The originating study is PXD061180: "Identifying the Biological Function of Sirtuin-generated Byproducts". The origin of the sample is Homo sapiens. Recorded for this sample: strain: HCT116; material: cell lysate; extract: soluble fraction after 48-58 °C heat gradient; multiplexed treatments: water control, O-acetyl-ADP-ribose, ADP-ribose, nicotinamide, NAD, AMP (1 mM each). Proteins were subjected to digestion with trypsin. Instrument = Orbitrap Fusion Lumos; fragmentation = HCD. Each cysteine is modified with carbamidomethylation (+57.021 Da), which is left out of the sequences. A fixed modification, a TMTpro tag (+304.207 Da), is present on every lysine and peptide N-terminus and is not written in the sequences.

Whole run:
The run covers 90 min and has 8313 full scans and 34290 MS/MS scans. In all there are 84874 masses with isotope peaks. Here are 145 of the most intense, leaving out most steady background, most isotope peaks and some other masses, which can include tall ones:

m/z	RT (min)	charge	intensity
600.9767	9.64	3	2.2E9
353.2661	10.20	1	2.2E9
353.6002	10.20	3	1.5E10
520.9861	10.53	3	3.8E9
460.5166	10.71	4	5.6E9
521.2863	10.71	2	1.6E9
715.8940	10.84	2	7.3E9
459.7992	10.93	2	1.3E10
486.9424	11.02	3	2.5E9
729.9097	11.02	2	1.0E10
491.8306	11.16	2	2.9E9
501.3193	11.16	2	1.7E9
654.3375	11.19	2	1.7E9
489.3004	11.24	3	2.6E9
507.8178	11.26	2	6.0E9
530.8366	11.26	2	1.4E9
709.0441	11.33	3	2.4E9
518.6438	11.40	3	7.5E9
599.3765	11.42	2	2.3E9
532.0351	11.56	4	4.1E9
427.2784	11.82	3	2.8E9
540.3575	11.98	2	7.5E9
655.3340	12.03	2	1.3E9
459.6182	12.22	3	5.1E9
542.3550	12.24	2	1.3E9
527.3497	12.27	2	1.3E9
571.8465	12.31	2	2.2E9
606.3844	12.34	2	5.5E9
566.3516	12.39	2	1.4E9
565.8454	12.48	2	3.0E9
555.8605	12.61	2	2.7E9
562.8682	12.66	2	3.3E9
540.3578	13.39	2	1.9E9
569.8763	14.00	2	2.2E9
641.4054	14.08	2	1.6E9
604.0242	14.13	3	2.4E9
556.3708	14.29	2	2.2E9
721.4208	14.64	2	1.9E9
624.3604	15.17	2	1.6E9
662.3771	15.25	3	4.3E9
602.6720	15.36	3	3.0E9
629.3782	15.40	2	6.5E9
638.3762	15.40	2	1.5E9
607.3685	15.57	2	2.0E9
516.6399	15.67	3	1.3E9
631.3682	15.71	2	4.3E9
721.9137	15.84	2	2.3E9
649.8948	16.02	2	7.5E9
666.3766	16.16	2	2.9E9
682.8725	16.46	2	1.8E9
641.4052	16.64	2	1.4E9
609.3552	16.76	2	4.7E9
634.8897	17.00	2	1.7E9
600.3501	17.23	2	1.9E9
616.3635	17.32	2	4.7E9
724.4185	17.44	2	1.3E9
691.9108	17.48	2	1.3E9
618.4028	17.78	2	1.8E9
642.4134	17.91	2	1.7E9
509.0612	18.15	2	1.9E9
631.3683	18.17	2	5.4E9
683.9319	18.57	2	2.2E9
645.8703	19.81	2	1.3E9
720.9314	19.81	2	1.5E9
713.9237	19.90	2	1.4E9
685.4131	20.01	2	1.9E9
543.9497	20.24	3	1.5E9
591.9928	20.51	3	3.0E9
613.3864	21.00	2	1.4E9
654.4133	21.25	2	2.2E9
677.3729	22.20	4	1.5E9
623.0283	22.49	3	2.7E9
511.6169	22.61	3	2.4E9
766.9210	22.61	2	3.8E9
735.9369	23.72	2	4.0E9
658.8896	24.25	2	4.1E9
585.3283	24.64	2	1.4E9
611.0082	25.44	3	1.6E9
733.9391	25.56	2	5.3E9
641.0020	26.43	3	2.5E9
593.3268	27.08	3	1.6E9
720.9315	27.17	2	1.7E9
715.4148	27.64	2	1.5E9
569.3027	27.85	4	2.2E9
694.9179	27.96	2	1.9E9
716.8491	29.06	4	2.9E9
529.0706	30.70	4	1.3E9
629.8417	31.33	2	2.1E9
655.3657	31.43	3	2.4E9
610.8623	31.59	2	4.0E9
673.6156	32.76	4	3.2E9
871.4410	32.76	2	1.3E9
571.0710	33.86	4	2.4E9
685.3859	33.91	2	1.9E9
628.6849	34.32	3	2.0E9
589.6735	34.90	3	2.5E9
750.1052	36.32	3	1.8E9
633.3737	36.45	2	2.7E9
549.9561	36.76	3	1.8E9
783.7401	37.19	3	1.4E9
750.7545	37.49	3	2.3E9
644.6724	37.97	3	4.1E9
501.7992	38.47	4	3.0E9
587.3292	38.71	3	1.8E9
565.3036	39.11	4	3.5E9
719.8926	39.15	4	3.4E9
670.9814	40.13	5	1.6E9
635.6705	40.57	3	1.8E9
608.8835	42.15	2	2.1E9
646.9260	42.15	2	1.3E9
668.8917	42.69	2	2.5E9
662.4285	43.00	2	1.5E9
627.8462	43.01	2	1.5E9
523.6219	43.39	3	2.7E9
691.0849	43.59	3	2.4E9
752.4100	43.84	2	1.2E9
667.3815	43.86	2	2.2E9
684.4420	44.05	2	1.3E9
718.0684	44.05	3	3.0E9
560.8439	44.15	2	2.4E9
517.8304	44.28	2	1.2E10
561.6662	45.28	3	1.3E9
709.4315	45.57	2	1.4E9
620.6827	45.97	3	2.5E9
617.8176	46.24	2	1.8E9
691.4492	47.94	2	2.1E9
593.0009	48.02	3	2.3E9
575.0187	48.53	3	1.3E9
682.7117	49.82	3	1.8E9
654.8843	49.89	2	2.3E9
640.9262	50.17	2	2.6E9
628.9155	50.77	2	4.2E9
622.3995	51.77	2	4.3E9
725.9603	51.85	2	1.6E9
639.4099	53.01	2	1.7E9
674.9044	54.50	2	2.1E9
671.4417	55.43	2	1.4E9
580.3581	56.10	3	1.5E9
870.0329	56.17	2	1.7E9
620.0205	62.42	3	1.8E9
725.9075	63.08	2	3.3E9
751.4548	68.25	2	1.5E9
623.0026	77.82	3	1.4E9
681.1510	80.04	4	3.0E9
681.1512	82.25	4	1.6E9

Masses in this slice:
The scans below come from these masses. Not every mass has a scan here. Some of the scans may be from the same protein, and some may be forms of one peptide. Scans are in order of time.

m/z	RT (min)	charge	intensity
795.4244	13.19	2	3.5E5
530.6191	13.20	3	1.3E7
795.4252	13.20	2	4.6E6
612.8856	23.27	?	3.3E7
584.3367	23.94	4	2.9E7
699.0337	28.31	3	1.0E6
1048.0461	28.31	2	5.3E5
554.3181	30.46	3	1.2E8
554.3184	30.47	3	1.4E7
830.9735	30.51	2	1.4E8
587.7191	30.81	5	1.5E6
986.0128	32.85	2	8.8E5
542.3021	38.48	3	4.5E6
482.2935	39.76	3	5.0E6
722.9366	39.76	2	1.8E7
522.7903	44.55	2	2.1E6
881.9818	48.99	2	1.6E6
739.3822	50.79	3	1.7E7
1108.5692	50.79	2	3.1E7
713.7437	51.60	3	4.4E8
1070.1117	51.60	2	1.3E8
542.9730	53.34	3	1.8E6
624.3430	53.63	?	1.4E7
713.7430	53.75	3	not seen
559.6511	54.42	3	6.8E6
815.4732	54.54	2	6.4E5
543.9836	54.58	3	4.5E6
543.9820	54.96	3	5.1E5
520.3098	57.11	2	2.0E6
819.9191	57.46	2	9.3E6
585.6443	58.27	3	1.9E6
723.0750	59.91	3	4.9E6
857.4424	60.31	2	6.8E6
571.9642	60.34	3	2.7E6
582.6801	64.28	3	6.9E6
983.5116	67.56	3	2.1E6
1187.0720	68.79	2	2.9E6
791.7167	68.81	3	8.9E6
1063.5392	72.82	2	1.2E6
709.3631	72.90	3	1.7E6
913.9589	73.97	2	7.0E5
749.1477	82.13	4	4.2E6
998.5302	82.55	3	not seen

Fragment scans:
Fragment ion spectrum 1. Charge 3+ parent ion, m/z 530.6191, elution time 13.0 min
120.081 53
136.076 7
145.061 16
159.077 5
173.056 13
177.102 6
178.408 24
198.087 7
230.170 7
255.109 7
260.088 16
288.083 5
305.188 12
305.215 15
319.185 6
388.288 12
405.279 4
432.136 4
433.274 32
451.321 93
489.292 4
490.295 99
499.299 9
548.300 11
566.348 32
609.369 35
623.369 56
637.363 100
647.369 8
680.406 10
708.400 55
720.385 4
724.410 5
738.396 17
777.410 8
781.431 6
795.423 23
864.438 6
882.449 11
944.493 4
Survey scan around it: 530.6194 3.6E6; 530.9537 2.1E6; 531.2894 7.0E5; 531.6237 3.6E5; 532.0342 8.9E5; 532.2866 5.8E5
Best match: QGFASGDGDK
ID confidence: 99%
Peak annotations: b3 = 637.36 | b2 = 490.30 | y1 = 451.32 | y3 = 623.37 | b4 = 708.40 | immonium F = 120.08 | a3 = 609.37 | b1 = 433.27 | y2 = 566.35 | precursor++ = 795.42 | y4 = 738.40 | internal-SG = 145.06 | internal-SGD = 260.09 | tag ion = 305.22 | internal-GD = 173.06 | y6 = 882.45 | a4 = 680.41 | y6-H2O = 864.44 | internal-DGD = 288.08 | internal-AS = 159.08 | a1 = 405.28 | y4-H2O = 720.39

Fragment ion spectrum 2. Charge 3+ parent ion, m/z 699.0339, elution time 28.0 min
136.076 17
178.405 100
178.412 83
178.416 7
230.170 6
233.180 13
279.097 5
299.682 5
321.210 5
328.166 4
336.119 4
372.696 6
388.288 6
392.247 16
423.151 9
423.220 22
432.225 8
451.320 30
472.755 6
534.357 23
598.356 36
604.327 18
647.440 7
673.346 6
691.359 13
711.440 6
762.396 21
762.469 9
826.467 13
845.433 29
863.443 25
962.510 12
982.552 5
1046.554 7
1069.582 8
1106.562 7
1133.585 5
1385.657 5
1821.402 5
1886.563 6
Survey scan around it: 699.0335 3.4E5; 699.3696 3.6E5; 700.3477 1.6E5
Best match: SPDSATVSGYDIM(ox)K
ID confidence: 99%
Peak annotations: y2 = 598.36 | y1 = 451.32 | b6-H2O = 845.43 | b6 = 863.44 | y2-CH4SO = 534.36 | b5 = 762.40 | b3 = 604.33 | immonium Y = 136.08 | b1 = 392.25 | y4 = 826.47 | b4 = 691.36 | b7 = 962.51 | y4-CH4SO = 762.47 | internal-SGYD = 423.15 | y7-CH4SO = 1069.58 | y3-CH4SO = 647.44 | y6 = 1046.55 | b9 = 1106.56 | y3 = 711.44 | b4-H2O = 673.35 | y7 = 1133.59 | y2++ = 299.68 | y6-CH4SO = 982.55 | internal-YD = 279.10 | internal-GYD = 336.12

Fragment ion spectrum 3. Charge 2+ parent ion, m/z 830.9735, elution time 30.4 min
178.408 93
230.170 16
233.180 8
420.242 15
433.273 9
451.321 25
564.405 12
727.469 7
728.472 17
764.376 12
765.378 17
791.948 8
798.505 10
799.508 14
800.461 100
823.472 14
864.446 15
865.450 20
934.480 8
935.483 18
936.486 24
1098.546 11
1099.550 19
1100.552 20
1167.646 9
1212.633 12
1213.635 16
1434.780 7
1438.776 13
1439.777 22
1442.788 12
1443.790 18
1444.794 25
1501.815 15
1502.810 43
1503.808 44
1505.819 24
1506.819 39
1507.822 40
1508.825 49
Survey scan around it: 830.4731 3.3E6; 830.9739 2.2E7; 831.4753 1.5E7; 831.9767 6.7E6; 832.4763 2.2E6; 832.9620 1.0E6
Best match: DNTEVAYLK
ID confidence: 90%
Peak annotations: y1 = 451.32 | b1 = 420.24 | y2 = 564.41 | b4 = 764.38 | y4 = 798.51 | b6 = 934.48 | y3 = 727.47

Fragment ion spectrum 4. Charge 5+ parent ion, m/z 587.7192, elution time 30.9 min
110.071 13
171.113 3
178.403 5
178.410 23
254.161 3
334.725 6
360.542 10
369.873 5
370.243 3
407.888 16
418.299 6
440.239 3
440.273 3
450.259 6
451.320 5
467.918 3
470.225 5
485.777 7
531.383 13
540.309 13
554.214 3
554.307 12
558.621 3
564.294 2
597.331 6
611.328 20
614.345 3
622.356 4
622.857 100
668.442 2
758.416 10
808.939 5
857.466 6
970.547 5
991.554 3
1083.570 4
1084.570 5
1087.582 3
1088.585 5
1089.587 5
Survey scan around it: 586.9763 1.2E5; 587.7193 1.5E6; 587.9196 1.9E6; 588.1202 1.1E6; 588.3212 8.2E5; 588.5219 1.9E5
Best match: LLHACAHNPTGVDPRPEQWK
ID confidence: 99%
Peak annotations: y7++ = 622.86 | b8++ = 611.33 | b8+++ = 407.89 | immonium H = 110.07 | b2 = 531.38 | b7++ = 554.31 | y10++ = 758.42 | b6++ = 485.78 | b1 = 418.30 | y12++ = 857.47 | b3++ = 334.73 | b5++ = 450.26 | b7-H2O = 1089.59 | internal-PTGVD = 470.23 | b7+++ = 369.87 | y11++ = 808.94 | y1 = 451.32 | b6 = 970.55 | y7-NH3++ = 614.35 | y5 = 991.55 | internal-PR = 254.16 | b4++ = 370.24 | b9+++ = 440.24 | b3 = 668.44 | b13+++ = 564.29

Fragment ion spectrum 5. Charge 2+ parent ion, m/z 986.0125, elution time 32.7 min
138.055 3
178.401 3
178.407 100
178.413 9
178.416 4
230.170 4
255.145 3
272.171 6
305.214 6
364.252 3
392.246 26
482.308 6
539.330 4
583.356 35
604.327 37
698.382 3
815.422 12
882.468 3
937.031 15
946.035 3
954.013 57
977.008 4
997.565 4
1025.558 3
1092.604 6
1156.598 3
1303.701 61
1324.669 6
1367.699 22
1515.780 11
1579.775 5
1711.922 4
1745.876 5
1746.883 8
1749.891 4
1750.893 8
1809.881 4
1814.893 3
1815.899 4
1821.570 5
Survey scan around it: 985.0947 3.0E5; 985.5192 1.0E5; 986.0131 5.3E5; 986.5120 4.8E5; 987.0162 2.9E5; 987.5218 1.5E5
Best match: SPDPNPIM(ox)TDTPIPR
ID confidence: 99%
Peak annotations: y12-CH4SO = 1303.70 | precursor-CH4SO++ = 954.01 | b3 = 604.33 | y5 = 583.36 | b1 = 392.25 | y12 = 1367.70 | b5 = 815.42 | y14-CH4SO = 1515.78 | y10-CH4SO = 1092.60 | b10-CH4SO = 1324.67 | y2 = 272.17 | y4 = 482.31 | tag ion = 305.21 | y14 = 1579.78 | a7 = 997.57 | precursor-H2O++ = 977.01 | y10 = 1156.60 | y8-CH4SO = 882.47 | y2-NH3 = 255.15 | a1 = 364.25 | b7 = 1025.56 | y6 = 698.38

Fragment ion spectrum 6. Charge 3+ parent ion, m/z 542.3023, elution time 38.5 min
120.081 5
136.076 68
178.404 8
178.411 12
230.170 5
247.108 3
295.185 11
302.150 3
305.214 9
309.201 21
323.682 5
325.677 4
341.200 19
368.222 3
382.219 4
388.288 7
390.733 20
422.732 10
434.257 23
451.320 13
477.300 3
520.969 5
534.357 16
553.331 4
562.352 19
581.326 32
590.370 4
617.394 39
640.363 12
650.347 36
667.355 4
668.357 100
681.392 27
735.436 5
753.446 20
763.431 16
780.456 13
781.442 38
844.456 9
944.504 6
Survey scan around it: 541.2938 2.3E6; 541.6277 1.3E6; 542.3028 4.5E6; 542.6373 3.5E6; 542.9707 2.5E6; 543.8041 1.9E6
Best match: EFSIYM(ox)T(-h2o)K
ID confidence: 90%
Peak annotations: b3 = 668.36 | immonium Y = 136.08 | y3-CH4SO = 617.39 | b4 = 781.44 | b3-H2O = 650.35 | b2 = 581.33 | y3 = 681.39 | b1 = 434.26 | y3-CH4SO++ = 309.20 | a4 = 753.45 | y4-CH4SO++ = 390.73 | y3++ = 341.20 | y2 = 534.36 | b4-H2O = 763.43 | y1 = 451.32 | y4-CH4SO = 780.46 | a3 = 640.36 | y4++ = 422.73 | y4 = 844.46 | tag ion = 305.21 | b5 = 944.50 | immonium F = 120.08 | precursor-CH4SO+++ = 520.97 | a2 = 553.33

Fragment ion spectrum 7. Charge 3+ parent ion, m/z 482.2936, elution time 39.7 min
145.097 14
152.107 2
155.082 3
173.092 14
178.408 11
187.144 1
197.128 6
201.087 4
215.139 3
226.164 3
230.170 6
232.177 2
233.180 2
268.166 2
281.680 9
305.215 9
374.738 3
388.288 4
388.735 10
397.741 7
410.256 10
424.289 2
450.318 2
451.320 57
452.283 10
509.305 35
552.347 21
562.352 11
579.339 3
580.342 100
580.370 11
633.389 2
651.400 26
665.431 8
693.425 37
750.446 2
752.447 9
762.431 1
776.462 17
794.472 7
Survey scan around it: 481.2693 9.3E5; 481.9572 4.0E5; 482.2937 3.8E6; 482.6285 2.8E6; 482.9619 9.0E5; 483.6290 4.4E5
Best match: FGALTAEK
ID confidence: 99%
Peak annotations: b3 = 580.34 | y1 = 451.32 | b4 = 693.43 | b2 = 509.31 | y3 = 651.40 | a3 = 552.35 | b5-H2O = 776.46 | internal-TA-CO = 145.10 | internal-TA = 173.09 | y2-H2O = 562.35 | b1 = 452.28 | y2-H2O++ = 281.68 | y4 = 752.45 | tag ion = 305.22 | a4 = 665.43 | b5 = 794.47 | internal-LT-H2O = 197.13 | internal-AE = 201.09 | internal-LT = 215.14 | y1++ = 226.16 | internal-TA-H2O = 155.08 | a1 = 424.29 | y3-H2O = 633.39 | internal-LT-CO = 187.14

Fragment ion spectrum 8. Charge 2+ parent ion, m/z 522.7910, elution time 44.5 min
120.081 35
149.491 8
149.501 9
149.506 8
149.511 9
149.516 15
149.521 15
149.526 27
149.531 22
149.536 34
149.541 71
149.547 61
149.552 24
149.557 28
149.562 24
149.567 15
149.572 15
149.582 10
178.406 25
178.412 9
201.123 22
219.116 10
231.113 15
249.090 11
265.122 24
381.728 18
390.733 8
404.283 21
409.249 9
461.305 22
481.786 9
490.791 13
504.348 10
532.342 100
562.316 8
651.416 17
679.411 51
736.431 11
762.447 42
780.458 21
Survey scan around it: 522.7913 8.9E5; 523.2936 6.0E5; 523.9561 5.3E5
Best match: VGAFTM(ox)V
ID confidence: 99%
Peak annotations: b3 = 532.34 | b4 = 679.41 | b5-H2O = 762.45 | immonium F = 120.08 | y2 = 265.12 | y2-CH4SO = 201.12 | b2 = 461.31 | b5 = 780.46 | b1 = 404.28 | a4 = 651.42 | precursor-CH4SO++ = 490.79 | a3 = 504.35

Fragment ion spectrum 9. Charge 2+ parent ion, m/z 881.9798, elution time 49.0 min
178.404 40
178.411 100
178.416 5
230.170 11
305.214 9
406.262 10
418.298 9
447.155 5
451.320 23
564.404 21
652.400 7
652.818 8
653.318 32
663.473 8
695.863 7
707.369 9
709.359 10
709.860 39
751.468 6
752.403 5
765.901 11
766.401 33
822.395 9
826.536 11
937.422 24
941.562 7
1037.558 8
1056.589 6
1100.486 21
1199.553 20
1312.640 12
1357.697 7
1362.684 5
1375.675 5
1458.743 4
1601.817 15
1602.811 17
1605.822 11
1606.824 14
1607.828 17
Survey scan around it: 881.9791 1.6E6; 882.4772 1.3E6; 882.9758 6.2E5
Best match: TWDDDYVLK
ID confidence: 99%
Peak annotations: b5 = 937.42 | y1 = 451.32 | b6 = 1100.49 | y2 = 564.40 | b7 = 1199.55 | b8 = 1312.64 | y4 = 826.54 | b1 = 406.26 | tag ion = 305.21 | b3 = 707.37 | b4 = 822.40 | y3 = 663.47 | y8 = 1357.70 | y5 = 941.56 | y6 = 1056.59

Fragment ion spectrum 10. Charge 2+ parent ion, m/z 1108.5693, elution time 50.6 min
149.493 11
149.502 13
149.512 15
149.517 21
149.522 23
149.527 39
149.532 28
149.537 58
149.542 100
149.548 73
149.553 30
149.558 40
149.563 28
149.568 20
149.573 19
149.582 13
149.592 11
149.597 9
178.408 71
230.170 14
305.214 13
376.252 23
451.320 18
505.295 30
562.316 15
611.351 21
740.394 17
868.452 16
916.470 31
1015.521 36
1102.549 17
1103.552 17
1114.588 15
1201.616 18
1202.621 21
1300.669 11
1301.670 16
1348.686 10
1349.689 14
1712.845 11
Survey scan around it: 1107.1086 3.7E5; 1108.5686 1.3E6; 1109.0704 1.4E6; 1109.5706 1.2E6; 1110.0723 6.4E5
Best match: AEGPQEWVFQECK
ID confidence: 99%
Peak annotations: y5 = 1015.52 | b6 = 916.47 | b2 = 505.30 | b1 = 376.25 | b8 M+1 = 1202.62 | y2 = 611.35 | b8 = 1201.62 | y1 = 451.32 | y3 = 740.39 | b7 M+1 = 1103.55 | b7 = 1102.55 | y4 = 868.45 | y7 M+1 = 1301.67 | b3 = 562.32 | y6 = 1114.59 | b9 M+1 = 1349.69 | tag ion = 305.21 | y7 = 1300.67 | b9 = 1348.69

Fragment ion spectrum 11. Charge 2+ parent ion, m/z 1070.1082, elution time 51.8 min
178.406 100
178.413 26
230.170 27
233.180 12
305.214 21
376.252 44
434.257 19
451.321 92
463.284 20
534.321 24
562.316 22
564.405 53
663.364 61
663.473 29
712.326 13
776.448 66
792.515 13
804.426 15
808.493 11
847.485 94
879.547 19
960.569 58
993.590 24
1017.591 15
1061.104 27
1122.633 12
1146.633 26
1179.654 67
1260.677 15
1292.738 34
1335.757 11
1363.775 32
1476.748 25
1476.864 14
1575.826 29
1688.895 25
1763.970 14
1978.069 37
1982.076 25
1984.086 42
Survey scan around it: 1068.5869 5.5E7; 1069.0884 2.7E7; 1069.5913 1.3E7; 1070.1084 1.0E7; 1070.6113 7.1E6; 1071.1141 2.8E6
Best match: ASAELALGENSEVLK
ID confidence: 99%
Peak annotations: b6 = 847.49 | y1 = 451.32 | y8 = 1179.65 | b5 = 776.45 | b4 = 663.36 | b7 = 960.57 | y2 = 564.41 | b1 = 376.25 | y9 = 1292.74 | y10 = 1363.78 | y3 = 663.47 | b13 = 1575.83 | precursor-H2O++ = 1061.10 | b9 = 1146.63 | b12 = 1476.75 | b14 = 1688.90 | y6 = 993.59 | b3 = 534.32 | tag ion = 305.21 | b2 = 463.28 | y5 = 879.55 | b8 = 1017.59 | b10 = 1260.68 | y14 = 1763.97 | y11 = 1476.86 | y4 = 792.52 | y7 = 1122.63

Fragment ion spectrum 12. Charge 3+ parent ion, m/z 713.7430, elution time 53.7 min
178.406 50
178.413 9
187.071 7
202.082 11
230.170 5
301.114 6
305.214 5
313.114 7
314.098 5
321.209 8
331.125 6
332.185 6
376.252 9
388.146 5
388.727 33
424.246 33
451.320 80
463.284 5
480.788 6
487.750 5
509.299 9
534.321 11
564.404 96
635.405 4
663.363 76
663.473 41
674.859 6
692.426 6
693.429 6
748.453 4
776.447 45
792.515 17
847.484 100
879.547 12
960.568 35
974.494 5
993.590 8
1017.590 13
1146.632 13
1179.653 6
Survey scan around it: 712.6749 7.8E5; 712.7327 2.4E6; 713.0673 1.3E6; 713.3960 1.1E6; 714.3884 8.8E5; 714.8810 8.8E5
Same neutral mass as scan 11, at another charge, but 2 min later. Shared peaks include scan 11's b9, y1, y2, y3, y4, y5, y6 and y8.
Best match: ASAELALGENSEVLK
ID confidence: 99%
Peak annotations: b6 = 847.48 | y2 = 564.40 | y1 = 451.32 | b4 = 663.36 | b5 = 776.45 | y3 = 663.47 | b7 = 960.57 | y4 = 792.52 | b9 = 1146.63 | b8 = 1017.59 | y5 = 879.55 | b3 = 534.32 | internal-NS = 202.08 | b1 = 376.25 | y6 = 993.59 | internal-GE = 187.07 | internal-ENS-H2O = 313.11 | internal-GEN = 301.11 | internal-ENS = 331.13 | y8 = 1179.65 | tag ion = 305.21 | internal-GENS = 388.15 | b2 = 463.28 | a5 = 748.45

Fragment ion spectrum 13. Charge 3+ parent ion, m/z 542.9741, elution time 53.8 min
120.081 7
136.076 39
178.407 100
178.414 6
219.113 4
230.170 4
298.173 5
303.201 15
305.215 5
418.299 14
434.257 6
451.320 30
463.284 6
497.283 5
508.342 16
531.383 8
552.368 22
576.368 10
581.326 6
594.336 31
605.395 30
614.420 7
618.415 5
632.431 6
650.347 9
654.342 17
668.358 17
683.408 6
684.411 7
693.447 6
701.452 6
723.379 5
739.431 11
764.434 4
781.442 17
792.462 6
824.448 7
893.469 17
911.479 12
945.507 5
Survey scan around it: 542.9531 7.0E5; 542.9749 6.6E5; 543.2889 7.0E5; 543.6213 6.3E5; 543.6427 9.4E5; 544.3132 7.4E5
Compared with scan 6, the neutral mass is about 2.02 Da heavier. Shared peaks include that scan's b1, b2, b3, b4 and y1. Moved by the same mass: scan 6's y3 to 683.41.
Best match: EFSIYMTK
ID confidence: 99%
Peak annotations: immonium Y = 136.08 | y1 = 451.32 | y2 = 552.37 | b3 = 668.36 | b4 = 781.44 | b3-H2O = 650.35 | immonium F = 120.08 | y3 = 683.41 | b2 = 581.33 | b1 = 434.26 | tag ion = 305.22

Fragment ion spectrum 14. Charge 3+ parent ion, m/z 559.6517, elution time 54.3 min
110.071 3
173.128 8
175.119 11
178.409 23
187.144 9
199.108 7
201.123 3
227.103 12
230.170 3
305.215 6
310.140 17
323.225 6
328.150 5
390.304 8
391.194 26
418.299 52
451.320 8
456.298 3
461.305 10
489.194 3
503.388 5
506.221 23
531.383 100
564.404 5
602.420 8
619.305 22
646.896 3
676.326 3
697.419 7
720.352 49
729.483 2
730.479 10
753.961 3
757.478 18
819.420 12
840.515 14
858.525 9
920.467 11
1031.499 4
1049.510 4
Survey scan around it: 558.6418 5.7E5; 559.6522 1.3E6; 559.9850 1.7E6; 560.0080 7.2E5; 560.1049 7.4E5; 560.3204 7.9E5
Best match: LLPETVTIDSER
ID confidence: 99%
Peak annotations: b2 = 531.38 | b1 = 418.30 | y6 = 720.35 | y3 = 391.19 | y4 = 506.22 | y5 = 619.31 | b4 = 757.48 | internal-PET-H2O = 310.14 | b5-H2O = 840.52 | internal-PE = 227.10 | y7 = 819.42 | y8 = 920.47 | y1 = 175.12 | b5 = 858.53 | internal-TV-CO = 173.13 | a1 = 390.30 | internal-PE-CO = 199.11 | tag ion = 305.22 | internal-PET = 328.15 | a2 = 503.39 | y9 = 1049.51 | y9-H2O = 1031.50 | internal-TV = 201.12 | y4-NH3 = 489.19 | a4 = 729.48

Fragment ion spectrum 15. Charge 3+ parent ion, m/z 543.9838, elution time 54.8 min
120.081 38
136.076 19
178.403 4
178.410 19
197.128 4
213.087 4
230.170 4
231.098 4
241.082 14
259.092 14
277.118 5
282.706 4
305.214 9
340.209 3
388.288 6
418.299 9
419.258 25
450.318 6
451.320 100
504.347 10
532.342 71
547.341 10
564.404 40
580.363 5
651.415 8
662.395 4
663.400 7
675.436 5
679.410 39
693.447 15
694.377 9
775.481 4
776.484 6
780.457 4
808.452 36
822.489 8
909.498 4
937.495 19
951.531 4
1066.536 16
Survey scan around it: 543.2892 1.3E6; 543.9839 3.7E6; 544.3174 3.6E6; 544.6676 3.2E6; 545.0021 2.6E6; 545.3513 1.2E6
Best match: NLFEEELK
ID confidence: 99%
Peak annotations: y1 = 451.32 | b2 = 532.34 | y2 = 564.40 | b3 = 679.41 | immonium F = 120.08 | b4 = 808.45 | b1 = 419.26 | b5 = 937.50 | b6 = 1066.54 | y3 = 693.45 | internal-EE-H2O = 241.08 | internal-EE = 259.09 | a2 = 504.35 | tag ion = 305.21 | y4 = 822.49 | a3 = 651.42 | internal-FE = 277.12 | y3-H2O = 675.44 | internal-EE-CO = 231.10 | a4 = 780.46 | y2++ = 282.71 | y5 = 951.53 | a5 = 909.50

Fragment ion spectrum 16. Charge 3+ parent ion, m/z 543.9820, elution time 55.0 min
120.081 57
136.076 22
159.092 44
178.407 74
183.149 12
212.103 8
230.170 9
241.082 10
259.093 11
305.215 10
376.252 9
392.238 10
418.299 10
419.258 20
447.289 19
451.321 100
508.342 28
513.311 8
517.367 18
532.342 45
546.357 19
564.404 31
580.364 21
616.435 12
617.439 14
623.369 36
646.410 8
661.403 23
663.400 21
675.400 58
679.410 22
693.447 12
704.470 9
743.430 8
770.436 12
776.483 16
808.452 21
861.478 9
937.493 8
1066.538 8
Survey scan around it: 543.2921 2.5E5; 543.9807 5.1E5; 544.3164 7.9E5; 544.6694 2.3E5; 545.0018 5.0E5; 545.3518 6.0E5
Same precursor as scan 15 and at about the same time. The peaks in common include scan 15's b2, b3, b4, b5, b6, y1, y2 and y3.
Best match: NLFEEELK
ID confidence: 99%
Peak annotations: y1 = 451.32 | immonium F = 120.08 | b2 = 532.34 | y2 = 564.40 | b3-H2O = 661.40 | b3 = 679.41 | b4 = 808.45 | b1 = 419.26 | y3 = 693.45 | tag ion = 305.22 | b5 = 937.49 | b6 = 1066.54

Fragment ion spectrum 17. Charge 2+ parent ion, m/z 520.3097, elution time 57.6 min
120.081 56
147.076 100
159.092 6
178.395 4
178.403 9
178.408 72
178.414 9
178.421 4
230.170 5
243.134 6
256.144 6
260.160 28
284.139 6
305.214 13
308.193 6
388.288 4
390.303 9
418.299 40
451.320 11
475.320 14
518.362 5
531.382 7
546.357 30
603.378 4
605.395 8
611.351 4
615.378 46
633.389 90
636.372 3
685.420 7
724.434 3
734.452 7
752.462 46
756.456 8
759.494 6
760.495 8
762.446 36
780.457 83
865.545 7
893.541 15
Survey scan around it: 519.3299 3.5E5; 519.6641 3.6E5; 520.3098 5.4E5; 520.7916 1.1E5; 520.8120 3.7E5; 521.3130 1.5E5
Best match: IGASFLQ
ID confidence: 98%
Peak annotations: y1 = 147.08 | b4 = 633.39 | b5 = 780.46 | immonium F = 120.08 | b4-H2O = 615.38 | a5 = 752.46 | b1 = 418.30 | b5-H2O = 762.45 | b3 = 546.36 | y2 = 260.16 | b6 = 893.54 | b2 = 475.32 | tag ion = 305.21 | a1 = 390.30 | a4 = 605.40 | a6 = 865.55 | y2-NH3 = 243.13 | a3 = 518.36

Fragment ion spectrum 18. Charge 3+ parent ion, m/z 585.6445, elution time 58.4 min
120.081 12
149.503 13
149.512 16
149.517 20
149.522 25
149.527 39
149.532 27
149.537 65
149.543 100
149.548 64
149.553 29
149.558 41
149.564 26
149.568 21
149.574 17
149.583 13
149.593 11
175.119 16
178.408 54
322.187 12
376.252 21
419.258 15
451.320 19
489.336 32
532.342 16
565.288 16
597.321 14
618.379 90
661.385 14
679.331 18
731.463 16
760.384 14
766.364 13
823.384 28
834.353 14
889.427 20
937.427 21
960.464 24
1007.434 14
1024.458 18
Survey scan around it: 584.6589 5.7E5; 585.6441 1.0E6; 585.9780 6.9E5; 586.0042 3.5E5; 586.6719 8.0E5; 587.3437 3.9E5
Best match: ALELSNGSNGWFR
ID confidence: 99%
Peak annotations: b3 = 618.38 | b2 = 489.34 | y7 = 823.38 | b1 = 376.25 | y8 = 937.43 | y9 = 1024.46 | y5 = 679.33 | y4 = 565.29 | y1 = 175.12 | b4 = 731.46 | y9-NH3 = 1007.43 | y6 = 766.36 | immonium F = 120.08 | y2 = 322.19

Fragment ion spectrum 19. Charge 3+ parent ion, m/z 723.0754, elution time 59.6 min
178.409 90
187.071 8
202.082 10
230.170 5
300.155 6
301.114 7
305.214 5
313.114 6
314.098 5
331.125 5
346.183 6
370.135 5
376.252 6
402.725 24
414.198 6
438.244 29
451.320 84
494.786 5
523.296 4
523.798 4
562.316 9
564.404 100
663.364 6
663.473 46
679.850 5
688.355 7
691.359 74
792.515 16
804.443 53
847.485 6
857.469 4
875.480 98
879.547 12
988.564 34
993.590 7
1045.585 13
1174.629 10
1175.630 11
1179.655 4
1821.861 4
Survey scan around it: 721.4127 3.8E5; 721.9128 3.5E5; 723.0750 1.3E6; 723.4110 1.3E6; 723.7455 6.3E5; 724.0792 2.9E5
Compared with scan 12, the neutral mass is about 28.00 Da heavier. The peaks in common include scan 12's b1, y1, y2, y3, y4, y5, y6 and y8. Moved by the same mass: that scan's b3 to 562.32, b4 to 691.36, b5 to 804.44, b6 to 875.48, b7 to 988.56.
Best match: AS(fo)AELALGENSEVLK
ID confidence: 90%
Peak annotations: y2 = 564.40 | b6 = 875.48 | y1 = 451.32 | b4 = 691.36 | b5 = 804.44 | y3 = 663.47 | b7 = 988.56 | y4 = 792.52 | b8 = 1045.59 | y5 = 879.55 | b9 M+1 = 1175.63 | b9 = 1174.63 | internal-NS = 202.08 | b3 = 562.32 | internal-S(fo)A = 187.07 | y6 = 993.59 | internal-GEN = 301.11 | b1 = 376.25 | a4 = 663.36 | internal-ENS-H2O = 313.11 | a6 = 847.49 | internal-LGEN = 414.20 | internal-LGE = 300.16 | tag ion = 305.21 | internal-ENS = 331.13 | b6-H2O = 857.47 | y8 = 1179.66

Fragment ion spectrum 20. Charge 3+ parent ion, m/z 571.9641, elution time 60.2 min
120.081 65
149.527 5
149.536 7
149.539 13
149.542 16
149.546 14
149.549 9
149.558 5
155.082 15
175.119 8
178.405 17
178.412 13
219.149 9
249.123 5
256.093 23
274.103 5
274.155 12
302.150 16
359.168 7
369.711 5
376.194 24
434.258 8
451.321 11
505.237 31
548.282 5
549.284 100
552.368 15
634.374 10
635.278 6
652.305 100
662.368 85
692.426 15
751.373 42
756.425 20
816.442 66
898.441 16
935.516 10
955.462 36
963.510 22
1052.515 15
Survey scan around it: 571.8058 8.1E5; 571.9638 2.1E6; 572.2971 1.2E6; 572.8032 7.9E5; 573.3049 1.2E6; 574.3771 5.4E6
Best match: EDLPGFVFESNR
ID confidence: 99%
Peak annotations: y5 = 652.31 | b2 = 549.28 | b3 = 662.37 | b5 = 816.44 | immonium F = 120.08 | y6 = 751.37 | y8 = 955.46 | y4 = 505.24 | y3 = 376.19 | b6 = 963.51 | internal-PGF = 302.15 | y7 = 898.44 | internal-PG = 155.08 | y9 = 1052.52 | a3 = 634.37 | a6 = 935.52 | y1 = 175.12 | b1 = 434.26 | y3-NH3 = 359.17 | y5-NH3 = 635.28

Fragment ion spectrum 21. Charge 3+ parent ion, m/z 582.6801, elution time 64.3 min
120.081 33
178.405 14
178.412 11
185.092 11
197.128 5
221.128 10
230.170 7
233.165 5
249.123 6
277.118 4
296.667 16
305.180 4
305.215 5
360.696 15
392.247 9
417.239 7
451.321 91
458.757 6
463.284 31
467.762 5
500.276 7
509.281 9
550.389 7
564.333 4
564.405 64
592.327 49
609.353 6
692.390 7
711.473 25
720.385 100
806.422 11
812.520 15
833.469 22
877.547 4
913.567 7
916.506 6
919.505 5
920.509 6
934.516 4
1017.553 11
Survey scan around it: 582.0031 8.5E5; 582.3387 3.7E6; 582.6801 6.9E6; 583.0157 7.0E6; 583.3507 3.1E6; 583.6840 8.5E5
Best match: SAEQLTTFLK
ID confidence: 99%
Peak annotations: b4 = 720.39 | y1 = 451.32 | y2 = 564.41 | b3 = 592.33 | immonium F = 120.08 | b2 = 463.28 | y3 = 711.47 | b5 = 833.47 | y4 = 812.52 | b7-H2O = 1017.55 | internal-TF-CO = 221.13 | b1 = 392.25 | y5 = 913.57 | a4 = 692.39 | internal-TF = 249.12 | b6-H2O = 916.51 | tag ion = 305.22 | b6 = 934.52 | a3 = 564.33

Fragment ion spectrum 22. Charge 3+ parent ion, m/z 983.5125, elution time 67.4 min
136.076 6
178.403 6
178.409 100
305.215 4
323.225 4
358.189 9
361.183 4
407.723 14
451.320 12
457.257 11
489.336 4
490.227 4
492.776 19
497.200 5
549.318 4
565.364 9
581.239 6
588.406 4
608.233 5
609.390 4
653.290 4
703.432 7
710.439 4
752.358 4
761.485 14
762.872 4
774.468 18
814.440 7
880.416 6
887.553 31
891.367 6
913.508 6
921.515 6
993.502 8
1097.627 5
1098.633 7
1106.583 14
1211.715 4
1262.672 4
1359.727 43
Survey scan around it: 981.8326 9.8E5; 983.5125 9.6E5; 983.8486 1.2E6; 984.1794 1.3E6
Best match: GHSEVVAILQSPGDWM(ox)CPVNK
ID confidence: 90%
Peak annotations: b7++ = 492.78 | y4 = 761.49 | b5++ = 407.72 | y1 = 451.32 | b6++ = 457.26 | b4++ = 358.19 | y2 = 565.36 | b5 = 814.44 | y5 = 921.52 | b6 = 913.51 | b8 = 1097.63 | tag ion = 305.22 | b8++ = 549.32

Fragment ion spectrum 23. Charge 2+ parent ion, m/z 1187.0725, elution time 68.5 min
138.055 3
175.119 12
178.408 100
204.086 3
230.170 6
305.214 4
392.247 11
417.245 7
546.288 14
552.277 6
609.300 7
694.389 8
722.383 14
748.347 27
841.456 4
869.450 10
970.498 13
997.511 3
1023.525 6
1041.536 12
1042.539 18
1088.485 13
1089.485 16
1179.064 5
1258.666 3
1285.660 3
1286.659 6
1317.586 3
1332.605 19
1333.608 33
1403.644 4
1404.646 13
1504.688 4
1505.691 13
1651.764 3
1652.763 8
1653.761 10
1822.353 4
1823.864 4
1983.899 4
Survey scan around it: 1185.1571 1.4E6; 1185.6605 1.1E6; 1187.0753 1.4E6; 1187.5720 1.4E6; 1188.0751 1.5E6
Best match: SCGLFTAPFPQDSDELER
ID confidence: 99%
Peak annotations: y6 = 748.35 | y11 = 1332.61 | y9 M+1 = 1089.49 | y4 = 546.29 | b4 = 722.38 | y9 = 1088.49 | b6 = 970.50 | y1 = 175.12 | b7 = 1041.54 | b1 = 392.25 | b5 = 869.45 | a4 = 694.39 | y3 = 417.25 | b3 = 609.30 | b7-H2O = 1023.53 | b2 = 552.28 | y12 = 1403.64 | tag ion = 305.21 | y13 = 1504.69 | a5 = 841.46 | b9 = 1285.66 | y14 = 1651.76

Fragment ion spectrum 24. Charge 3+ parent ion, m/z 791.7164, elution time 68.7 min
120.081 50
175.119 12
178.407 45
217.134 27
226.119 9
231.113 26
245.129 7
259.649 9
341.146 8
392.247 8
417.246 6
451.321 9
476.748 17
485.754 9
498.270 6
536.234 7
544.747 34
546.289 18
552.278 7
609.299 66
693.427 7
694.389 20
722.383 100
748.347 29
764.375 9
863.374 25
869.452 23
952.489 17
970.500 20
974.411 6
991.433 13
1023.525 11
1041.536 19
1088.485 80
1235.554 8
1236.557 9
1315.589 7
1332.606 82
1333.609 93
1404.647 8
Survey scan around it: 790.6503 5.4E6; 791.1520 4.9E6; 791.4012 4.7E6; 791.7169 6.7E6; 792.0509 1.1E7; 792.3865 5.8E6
The same neutral mass as scan 23, in a different charge state and at about the same time. Shared peaks include that scan's b6, b7, y1, y3, y4, y6, y9 and y11.
Best match: SCGLFTAPFPQDSDELER
ID confidence: 99%
Peak annotations: b4 = 722.38 | y11 M+1 = 1333.61 | y11 = 1332.61 | y9 = 1088.49 | b3 = 609.30 | immonium F = 120.08 | y9++ = 544.75 | y6 = 748.35 | internal-PF-CO = 217.13 | y7 = 863.37 | b5 = 869.45 | a4 = 694.39 | b6 = 970.50 | b7 = 1041.54 | y4 = 546.29 | b6-H2O = 952.49 | y8 = 991.43 | y1 = 175.12 | b7-H2O = 1023.53 | internal-PQ = 226.12 | y10 M+1 = 1236.56 | b1 = 392.25 | internal-PQD = 341.15 | y10 = 1235.55 | internal-PF = 245.13 | b2 = 552.28 | y9-NH3++ = 536.23 | y11-NH3 = 1315.59 | y3 = 417.25 | y8-NH3 = 974.41

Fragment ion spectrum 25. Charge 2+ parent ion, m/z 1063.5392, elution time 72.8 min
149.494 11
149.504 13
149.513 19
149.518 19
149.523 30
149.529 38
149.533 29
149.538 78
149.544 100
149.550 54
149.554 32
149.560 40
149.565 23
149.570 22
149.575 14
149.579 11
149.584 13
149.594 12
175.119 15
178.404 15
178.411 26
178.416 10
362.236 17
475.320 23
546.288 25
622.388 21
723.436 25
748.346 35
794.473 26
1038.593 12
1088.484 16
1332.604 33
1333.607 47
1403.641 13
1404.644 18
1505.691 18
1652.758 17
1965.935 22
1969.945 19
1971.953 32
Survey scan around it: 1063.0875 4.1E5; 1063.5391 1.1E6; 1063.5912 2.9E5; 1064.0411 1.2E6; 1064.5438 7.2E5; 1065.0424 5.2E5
Against scan 24, this peptide measures about 247.06 Da lighter. Shared peaks include scan 24's y1, y4, y6, y9 and y11. Shifted by that mass: that scan's b3 to 362.24 (b1 here), b4 to 475.32 (b2 here), b5 to 622.39 (b3 here), b6 to 723.44 (b4 here), b7 to 794.47 (b5 here).
Best match: GLFTAPFPQDSDELER
ID confidence: 99%
Peak annotations: y11 M+1 = 1333.61 | y6 = 748.35 | y11 = 1332.60 | b5 = 794.47 | b4 = 723.44 | y4 = 546.29 | b2 = 475.32 | b3 = 622.39 | y12 M+1 = 1404.64 | b1 = 362.24 | y9 = 1088.48 | y1 = 175.12 | y12 = 1403.64 | b7 = 1038.59

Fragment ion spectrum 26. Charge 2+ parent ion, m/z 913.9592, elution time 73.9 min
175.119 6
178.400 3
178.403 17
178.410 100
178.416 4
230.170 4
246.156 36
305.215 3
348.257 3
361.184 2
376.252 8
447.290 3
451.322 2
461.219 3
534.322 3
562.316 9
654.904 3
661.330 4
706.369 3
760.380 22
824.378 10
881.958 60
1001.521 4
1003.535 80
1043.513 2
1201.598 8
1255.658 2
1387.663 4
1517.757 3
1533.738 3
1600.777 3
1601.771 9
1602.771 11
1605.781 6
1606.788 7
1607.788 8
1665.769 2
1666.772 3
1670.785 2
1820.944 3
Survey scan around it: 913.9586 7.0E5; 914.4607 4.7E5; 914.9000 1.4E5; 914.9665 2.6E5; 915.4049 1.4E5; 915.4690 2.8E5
Best match: AADM(ox)DPWLVFDAR
ID confidence: 99%
Peak annotations: y8 = 1003.54 | precursor-CH4SO++ = 881.96 | y2 = 246.16 | b5-CH4SO = 760.38 | b5 = 824.38 | b3 = 562.32 | y10-CH4SO = 1201.60 | b1 = 376.25 | y1 = 175.12 | y12-CH4SO = 1387.66 | a3 = 534.32 | b11-CH4SO = 1517.76 | b2 = 447.29 | a1 = 348.26 | tag ion = 305.22 | b7-CH4SO = 1043.51 | b9-CH4SO = 1255.66 | y3 = 361.18

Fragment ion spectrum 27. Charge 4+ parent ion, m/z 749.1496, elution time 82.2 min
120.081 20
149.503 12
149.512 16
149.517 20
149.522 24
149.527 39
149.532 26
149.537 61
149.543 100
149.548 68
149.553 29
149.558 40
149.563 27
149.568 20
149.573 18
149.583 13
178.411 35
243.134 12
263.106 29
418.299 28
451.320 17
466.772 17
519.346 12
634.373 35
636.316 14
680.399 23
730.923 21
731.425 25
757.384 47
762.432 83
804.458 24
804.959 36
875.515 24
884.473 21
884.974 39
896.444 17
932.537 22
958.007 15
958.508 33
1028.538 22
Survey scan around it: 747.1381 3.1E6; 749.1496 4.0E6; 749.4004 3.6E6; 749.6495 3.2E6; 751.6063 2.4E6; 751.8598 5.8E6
Best match: ITDQIGM(ox)FCFTGLKPEQVER
ID confidence: 99%
Peak annotations: b4 = 762.43 | y6 = 757.38 | y12++ M+1 = 884.97 | y11++ M+1 = 804.96 | b3 = 634.37 | y13++ M+1 = 958.51 | b1 = 418.30 | y10++ M+1 = 731.43 | y11++ = 804.46 | b5 = 875.52 | y9++ = 680.40 | b6 = 932.54 | y12++ = 884.47 | y10++ = 730.92 | immonium F = 120.08 | y13++ = 958.01 | b2 = 519.35

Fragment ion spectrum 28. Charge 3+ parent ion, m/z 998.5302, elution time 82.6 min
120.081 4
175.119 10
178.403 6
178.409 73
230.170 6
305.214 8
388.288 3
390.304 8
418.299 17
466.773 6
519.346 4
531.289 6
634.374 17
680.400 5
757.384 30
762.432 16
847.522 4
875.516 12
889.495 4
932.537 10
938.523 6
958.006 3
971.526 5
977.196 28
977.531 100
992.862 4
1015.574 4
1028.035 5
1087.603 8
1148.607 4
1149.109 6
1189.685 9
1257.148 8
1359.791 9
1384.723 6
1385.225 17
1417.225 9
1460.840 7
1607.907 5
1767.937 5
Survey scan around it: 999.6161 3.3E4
Same neutral mass as scan 27, in a different charge state and at about the same time. Shared peaks include that scan's b2, b3, b4, b5, b6, y6, y9++ and y13++.
Best match: ITDQIGM(ox)FCFTGLKPEQVER
ID confidence: 99%
Peak annotations: y6 = 757.38 | precursor-CH4SO+++ = 977.20 | b1 = 418.30 | b3 = 634.37 | b4 = 762.43 | b5 = 875.52 | y1 = 175.12 | b6 = 932.54 | y9 = 1359.79 | y7 = 1189.69 | tag ion = 305.21 | a1 = 390.30 | y10 = 1460.84 | y4 = 531.29 | y11 = 1607.91 | y9++ = 680.40 | y12 = 1767.94 | b2 = 519.35 | b7-CH4SO = 1015.57 | immonium F = 120.08 | a5 = 847.52 | precursor-NH3+++ = 992.86 | y13++ = 958.01

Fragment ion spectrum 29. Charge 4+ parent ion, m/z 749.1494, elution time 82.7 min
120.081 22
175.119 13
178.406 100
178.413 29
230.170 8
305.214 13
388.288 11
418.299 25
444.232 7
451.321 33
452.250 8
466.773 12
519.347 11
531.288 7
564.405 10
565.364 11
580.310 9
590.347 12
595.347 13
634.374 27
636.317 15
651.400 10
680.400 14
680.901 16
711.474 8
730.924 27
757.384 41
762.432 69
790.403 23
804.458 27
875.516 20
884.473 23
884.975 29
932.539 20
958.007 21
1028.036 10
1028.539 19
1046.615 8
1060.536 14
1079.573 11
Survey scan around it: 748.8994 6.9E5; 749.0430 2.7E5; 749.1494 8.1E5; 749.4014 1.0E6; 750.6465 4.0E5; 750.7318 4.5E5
The same neutral mass as scan 28, in a different charge state and at about the same time. The peaks in common include scan 28's b4, b5, b6, y1, y4, y6, y9++ and y13++.
Best match: ITDQIGM(ox)FCFTGLKPEQVER
ID confidence: 99%
Peak annotations: b4 = 762.43 | y6 = 757.38 | y12++ M+1 = 884.98 | y11++ = 804.46 | y10++ = 730.92 | b3 = 634.37 | b1 = 418.30 | y12++ = 884.47 | immonium F = 120.08 | y13++ = 958.01 | b5 = 875.52 | b6 = 932.54 | y9++ M+1 = 680.90 | y9++ = 680.40 | tag ion = 305.21 | y7++ = 595.35 | y1 = 175.12 | b7 = 1079.57 | b2 = 519.35 | y4 = 531.29

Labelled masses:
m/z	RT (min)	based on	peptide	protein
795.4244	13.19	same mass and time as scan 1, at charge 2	QGFASGDGDK	GOT2
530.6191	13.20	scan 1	QGFASGDGDK	GOT2
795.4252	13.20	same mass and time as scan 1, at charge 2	QGFASGDGDK	GOT2
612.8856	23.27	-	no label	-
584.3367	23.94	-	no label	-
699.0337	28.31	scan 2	SPDSATVSGYDIM(ox)K	MPRIP
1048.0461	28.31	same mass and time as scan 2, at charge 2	SPDSATVSGYDIM(ox)K	MPRIP
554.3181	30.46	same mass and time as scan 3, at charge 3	DNTEVAYLK	IDE
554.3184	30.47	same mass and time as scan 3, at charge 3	DNTEVAYLK	IDE
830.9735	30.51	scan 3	DNTEVAYLK	IDE
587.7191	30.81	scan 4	LLHACAHNPTGVDPRPEQWK	GOT2
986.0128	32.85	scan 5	SPDPNPIM(ox)TDTPIPR	NEO1
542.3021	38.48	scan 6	EFSIYM(ox)T(-h2o)K	GOT2
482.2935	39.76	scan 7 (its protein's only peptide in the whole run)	FGALTAEK	LYPLA2 (rests on one peptide)
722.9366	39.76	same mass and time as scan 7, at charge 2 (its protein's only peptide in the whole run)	FGALTAEK	LYPLA2 (rests on one peptide)
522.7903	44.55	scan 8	VGAFTM(ox)V	GOT2
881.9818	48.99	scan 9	TWDDDYVLK	HECTD1
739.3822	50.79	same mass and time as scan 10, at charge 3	AEGPQEWVFQECK	IDE
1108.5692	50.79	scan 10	AEGPQEWVFQECK	IDE
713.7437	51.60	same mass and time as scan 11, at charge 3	ASAELALGENSEVLK	GOT2
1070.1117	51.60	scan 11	ASAELALGENSEVLK	GOT2
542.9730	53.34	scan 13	EFSIYMTK	GOT2
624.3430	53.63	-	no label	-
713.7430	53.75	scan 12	ASAELALGENSEVLK	GOT2
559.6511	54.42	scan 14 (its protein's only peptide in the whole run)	LLPETVTIDSER	C17orf75 (rests on one peptide)
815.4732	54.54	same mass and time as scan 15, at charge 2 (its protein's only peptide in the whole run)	NLFEEELK	HMMR (rests on one peptide)
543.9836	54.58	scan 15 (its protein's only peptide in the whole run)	NLFEEELK	HMMR (rests on one peptide)
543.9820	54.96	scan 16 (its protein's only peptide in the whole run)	NLFEEELK	HMMR (rests on one peptide)
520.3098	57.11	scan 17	IGASFLQ	GOT2 (or a close relative)
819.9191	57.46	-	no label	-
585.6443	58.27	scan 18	ALELSNGSNGWFR	HECTD1
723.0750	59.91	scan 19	AS(fo)AELALGENSEVLK	GOT2
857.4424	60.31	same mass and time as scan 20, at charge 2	EDLPGFVFESNR	HECTD1
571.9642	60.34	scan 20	EDLPGFVFESNR	HECTD1
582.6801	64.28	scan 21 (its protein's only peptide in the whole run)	SAEQLTTFLK	FRYL (rests on one peptide)
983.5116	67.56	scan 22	GHSEVVAILQSPGDWM(ox)CPVNK	HECTD1
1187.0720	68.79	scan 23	SCGLFTAPFPQDSDELER	HECTD1
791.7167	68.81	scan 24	SCGLFTAPFPQDSDELER	HECTD1
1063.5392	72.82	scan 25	GLFTAPFPQDSDELER	HECTD1
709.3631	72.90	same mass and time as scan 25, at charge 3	GLFTAPFPQDSDELER	HECTD1
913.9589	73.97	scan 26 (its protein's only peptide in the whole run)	AADM(ox)DPWLVFDAR	C11orf68 (rests on one peptide)
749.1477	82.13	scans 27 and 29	ITDQIGM(ox)FCFTGLKPEQVER	GOT2
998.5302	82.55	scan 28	ITDQIGM(ox)FCFTGLKPEQVER	GOT2

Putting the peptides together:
- Scans 1, 4, 6, 8, 11, 12, 13, 17, 19, 27, 28 and 29: 7 peptides of Aspartate aminotransferase, mitochondrial (GOT2, P00505). These scans cover residues 108-122, 140-146, 208-227, 247-256, 288-294, 374-393 and 397-404 of its 430 residues. 1 of the peptides could also come from a close relative.
- Scans 3 and 10: 2 peptides of Insulin-degrading enzyme (IDE, P14735). These scans cover residues 403-415 and 921-929 of its 1019 residues.
- Scans 9, 18, 20, 22, 23, 24 and 25: 6 peptides of E3 ubiquitin-protein ligase HECTD1 (HECTD1, Q9ULT8). These scans cover residues 471-491, 683-695, 783-794, 1760-1768 and 2223-2240 of its 2610 residues.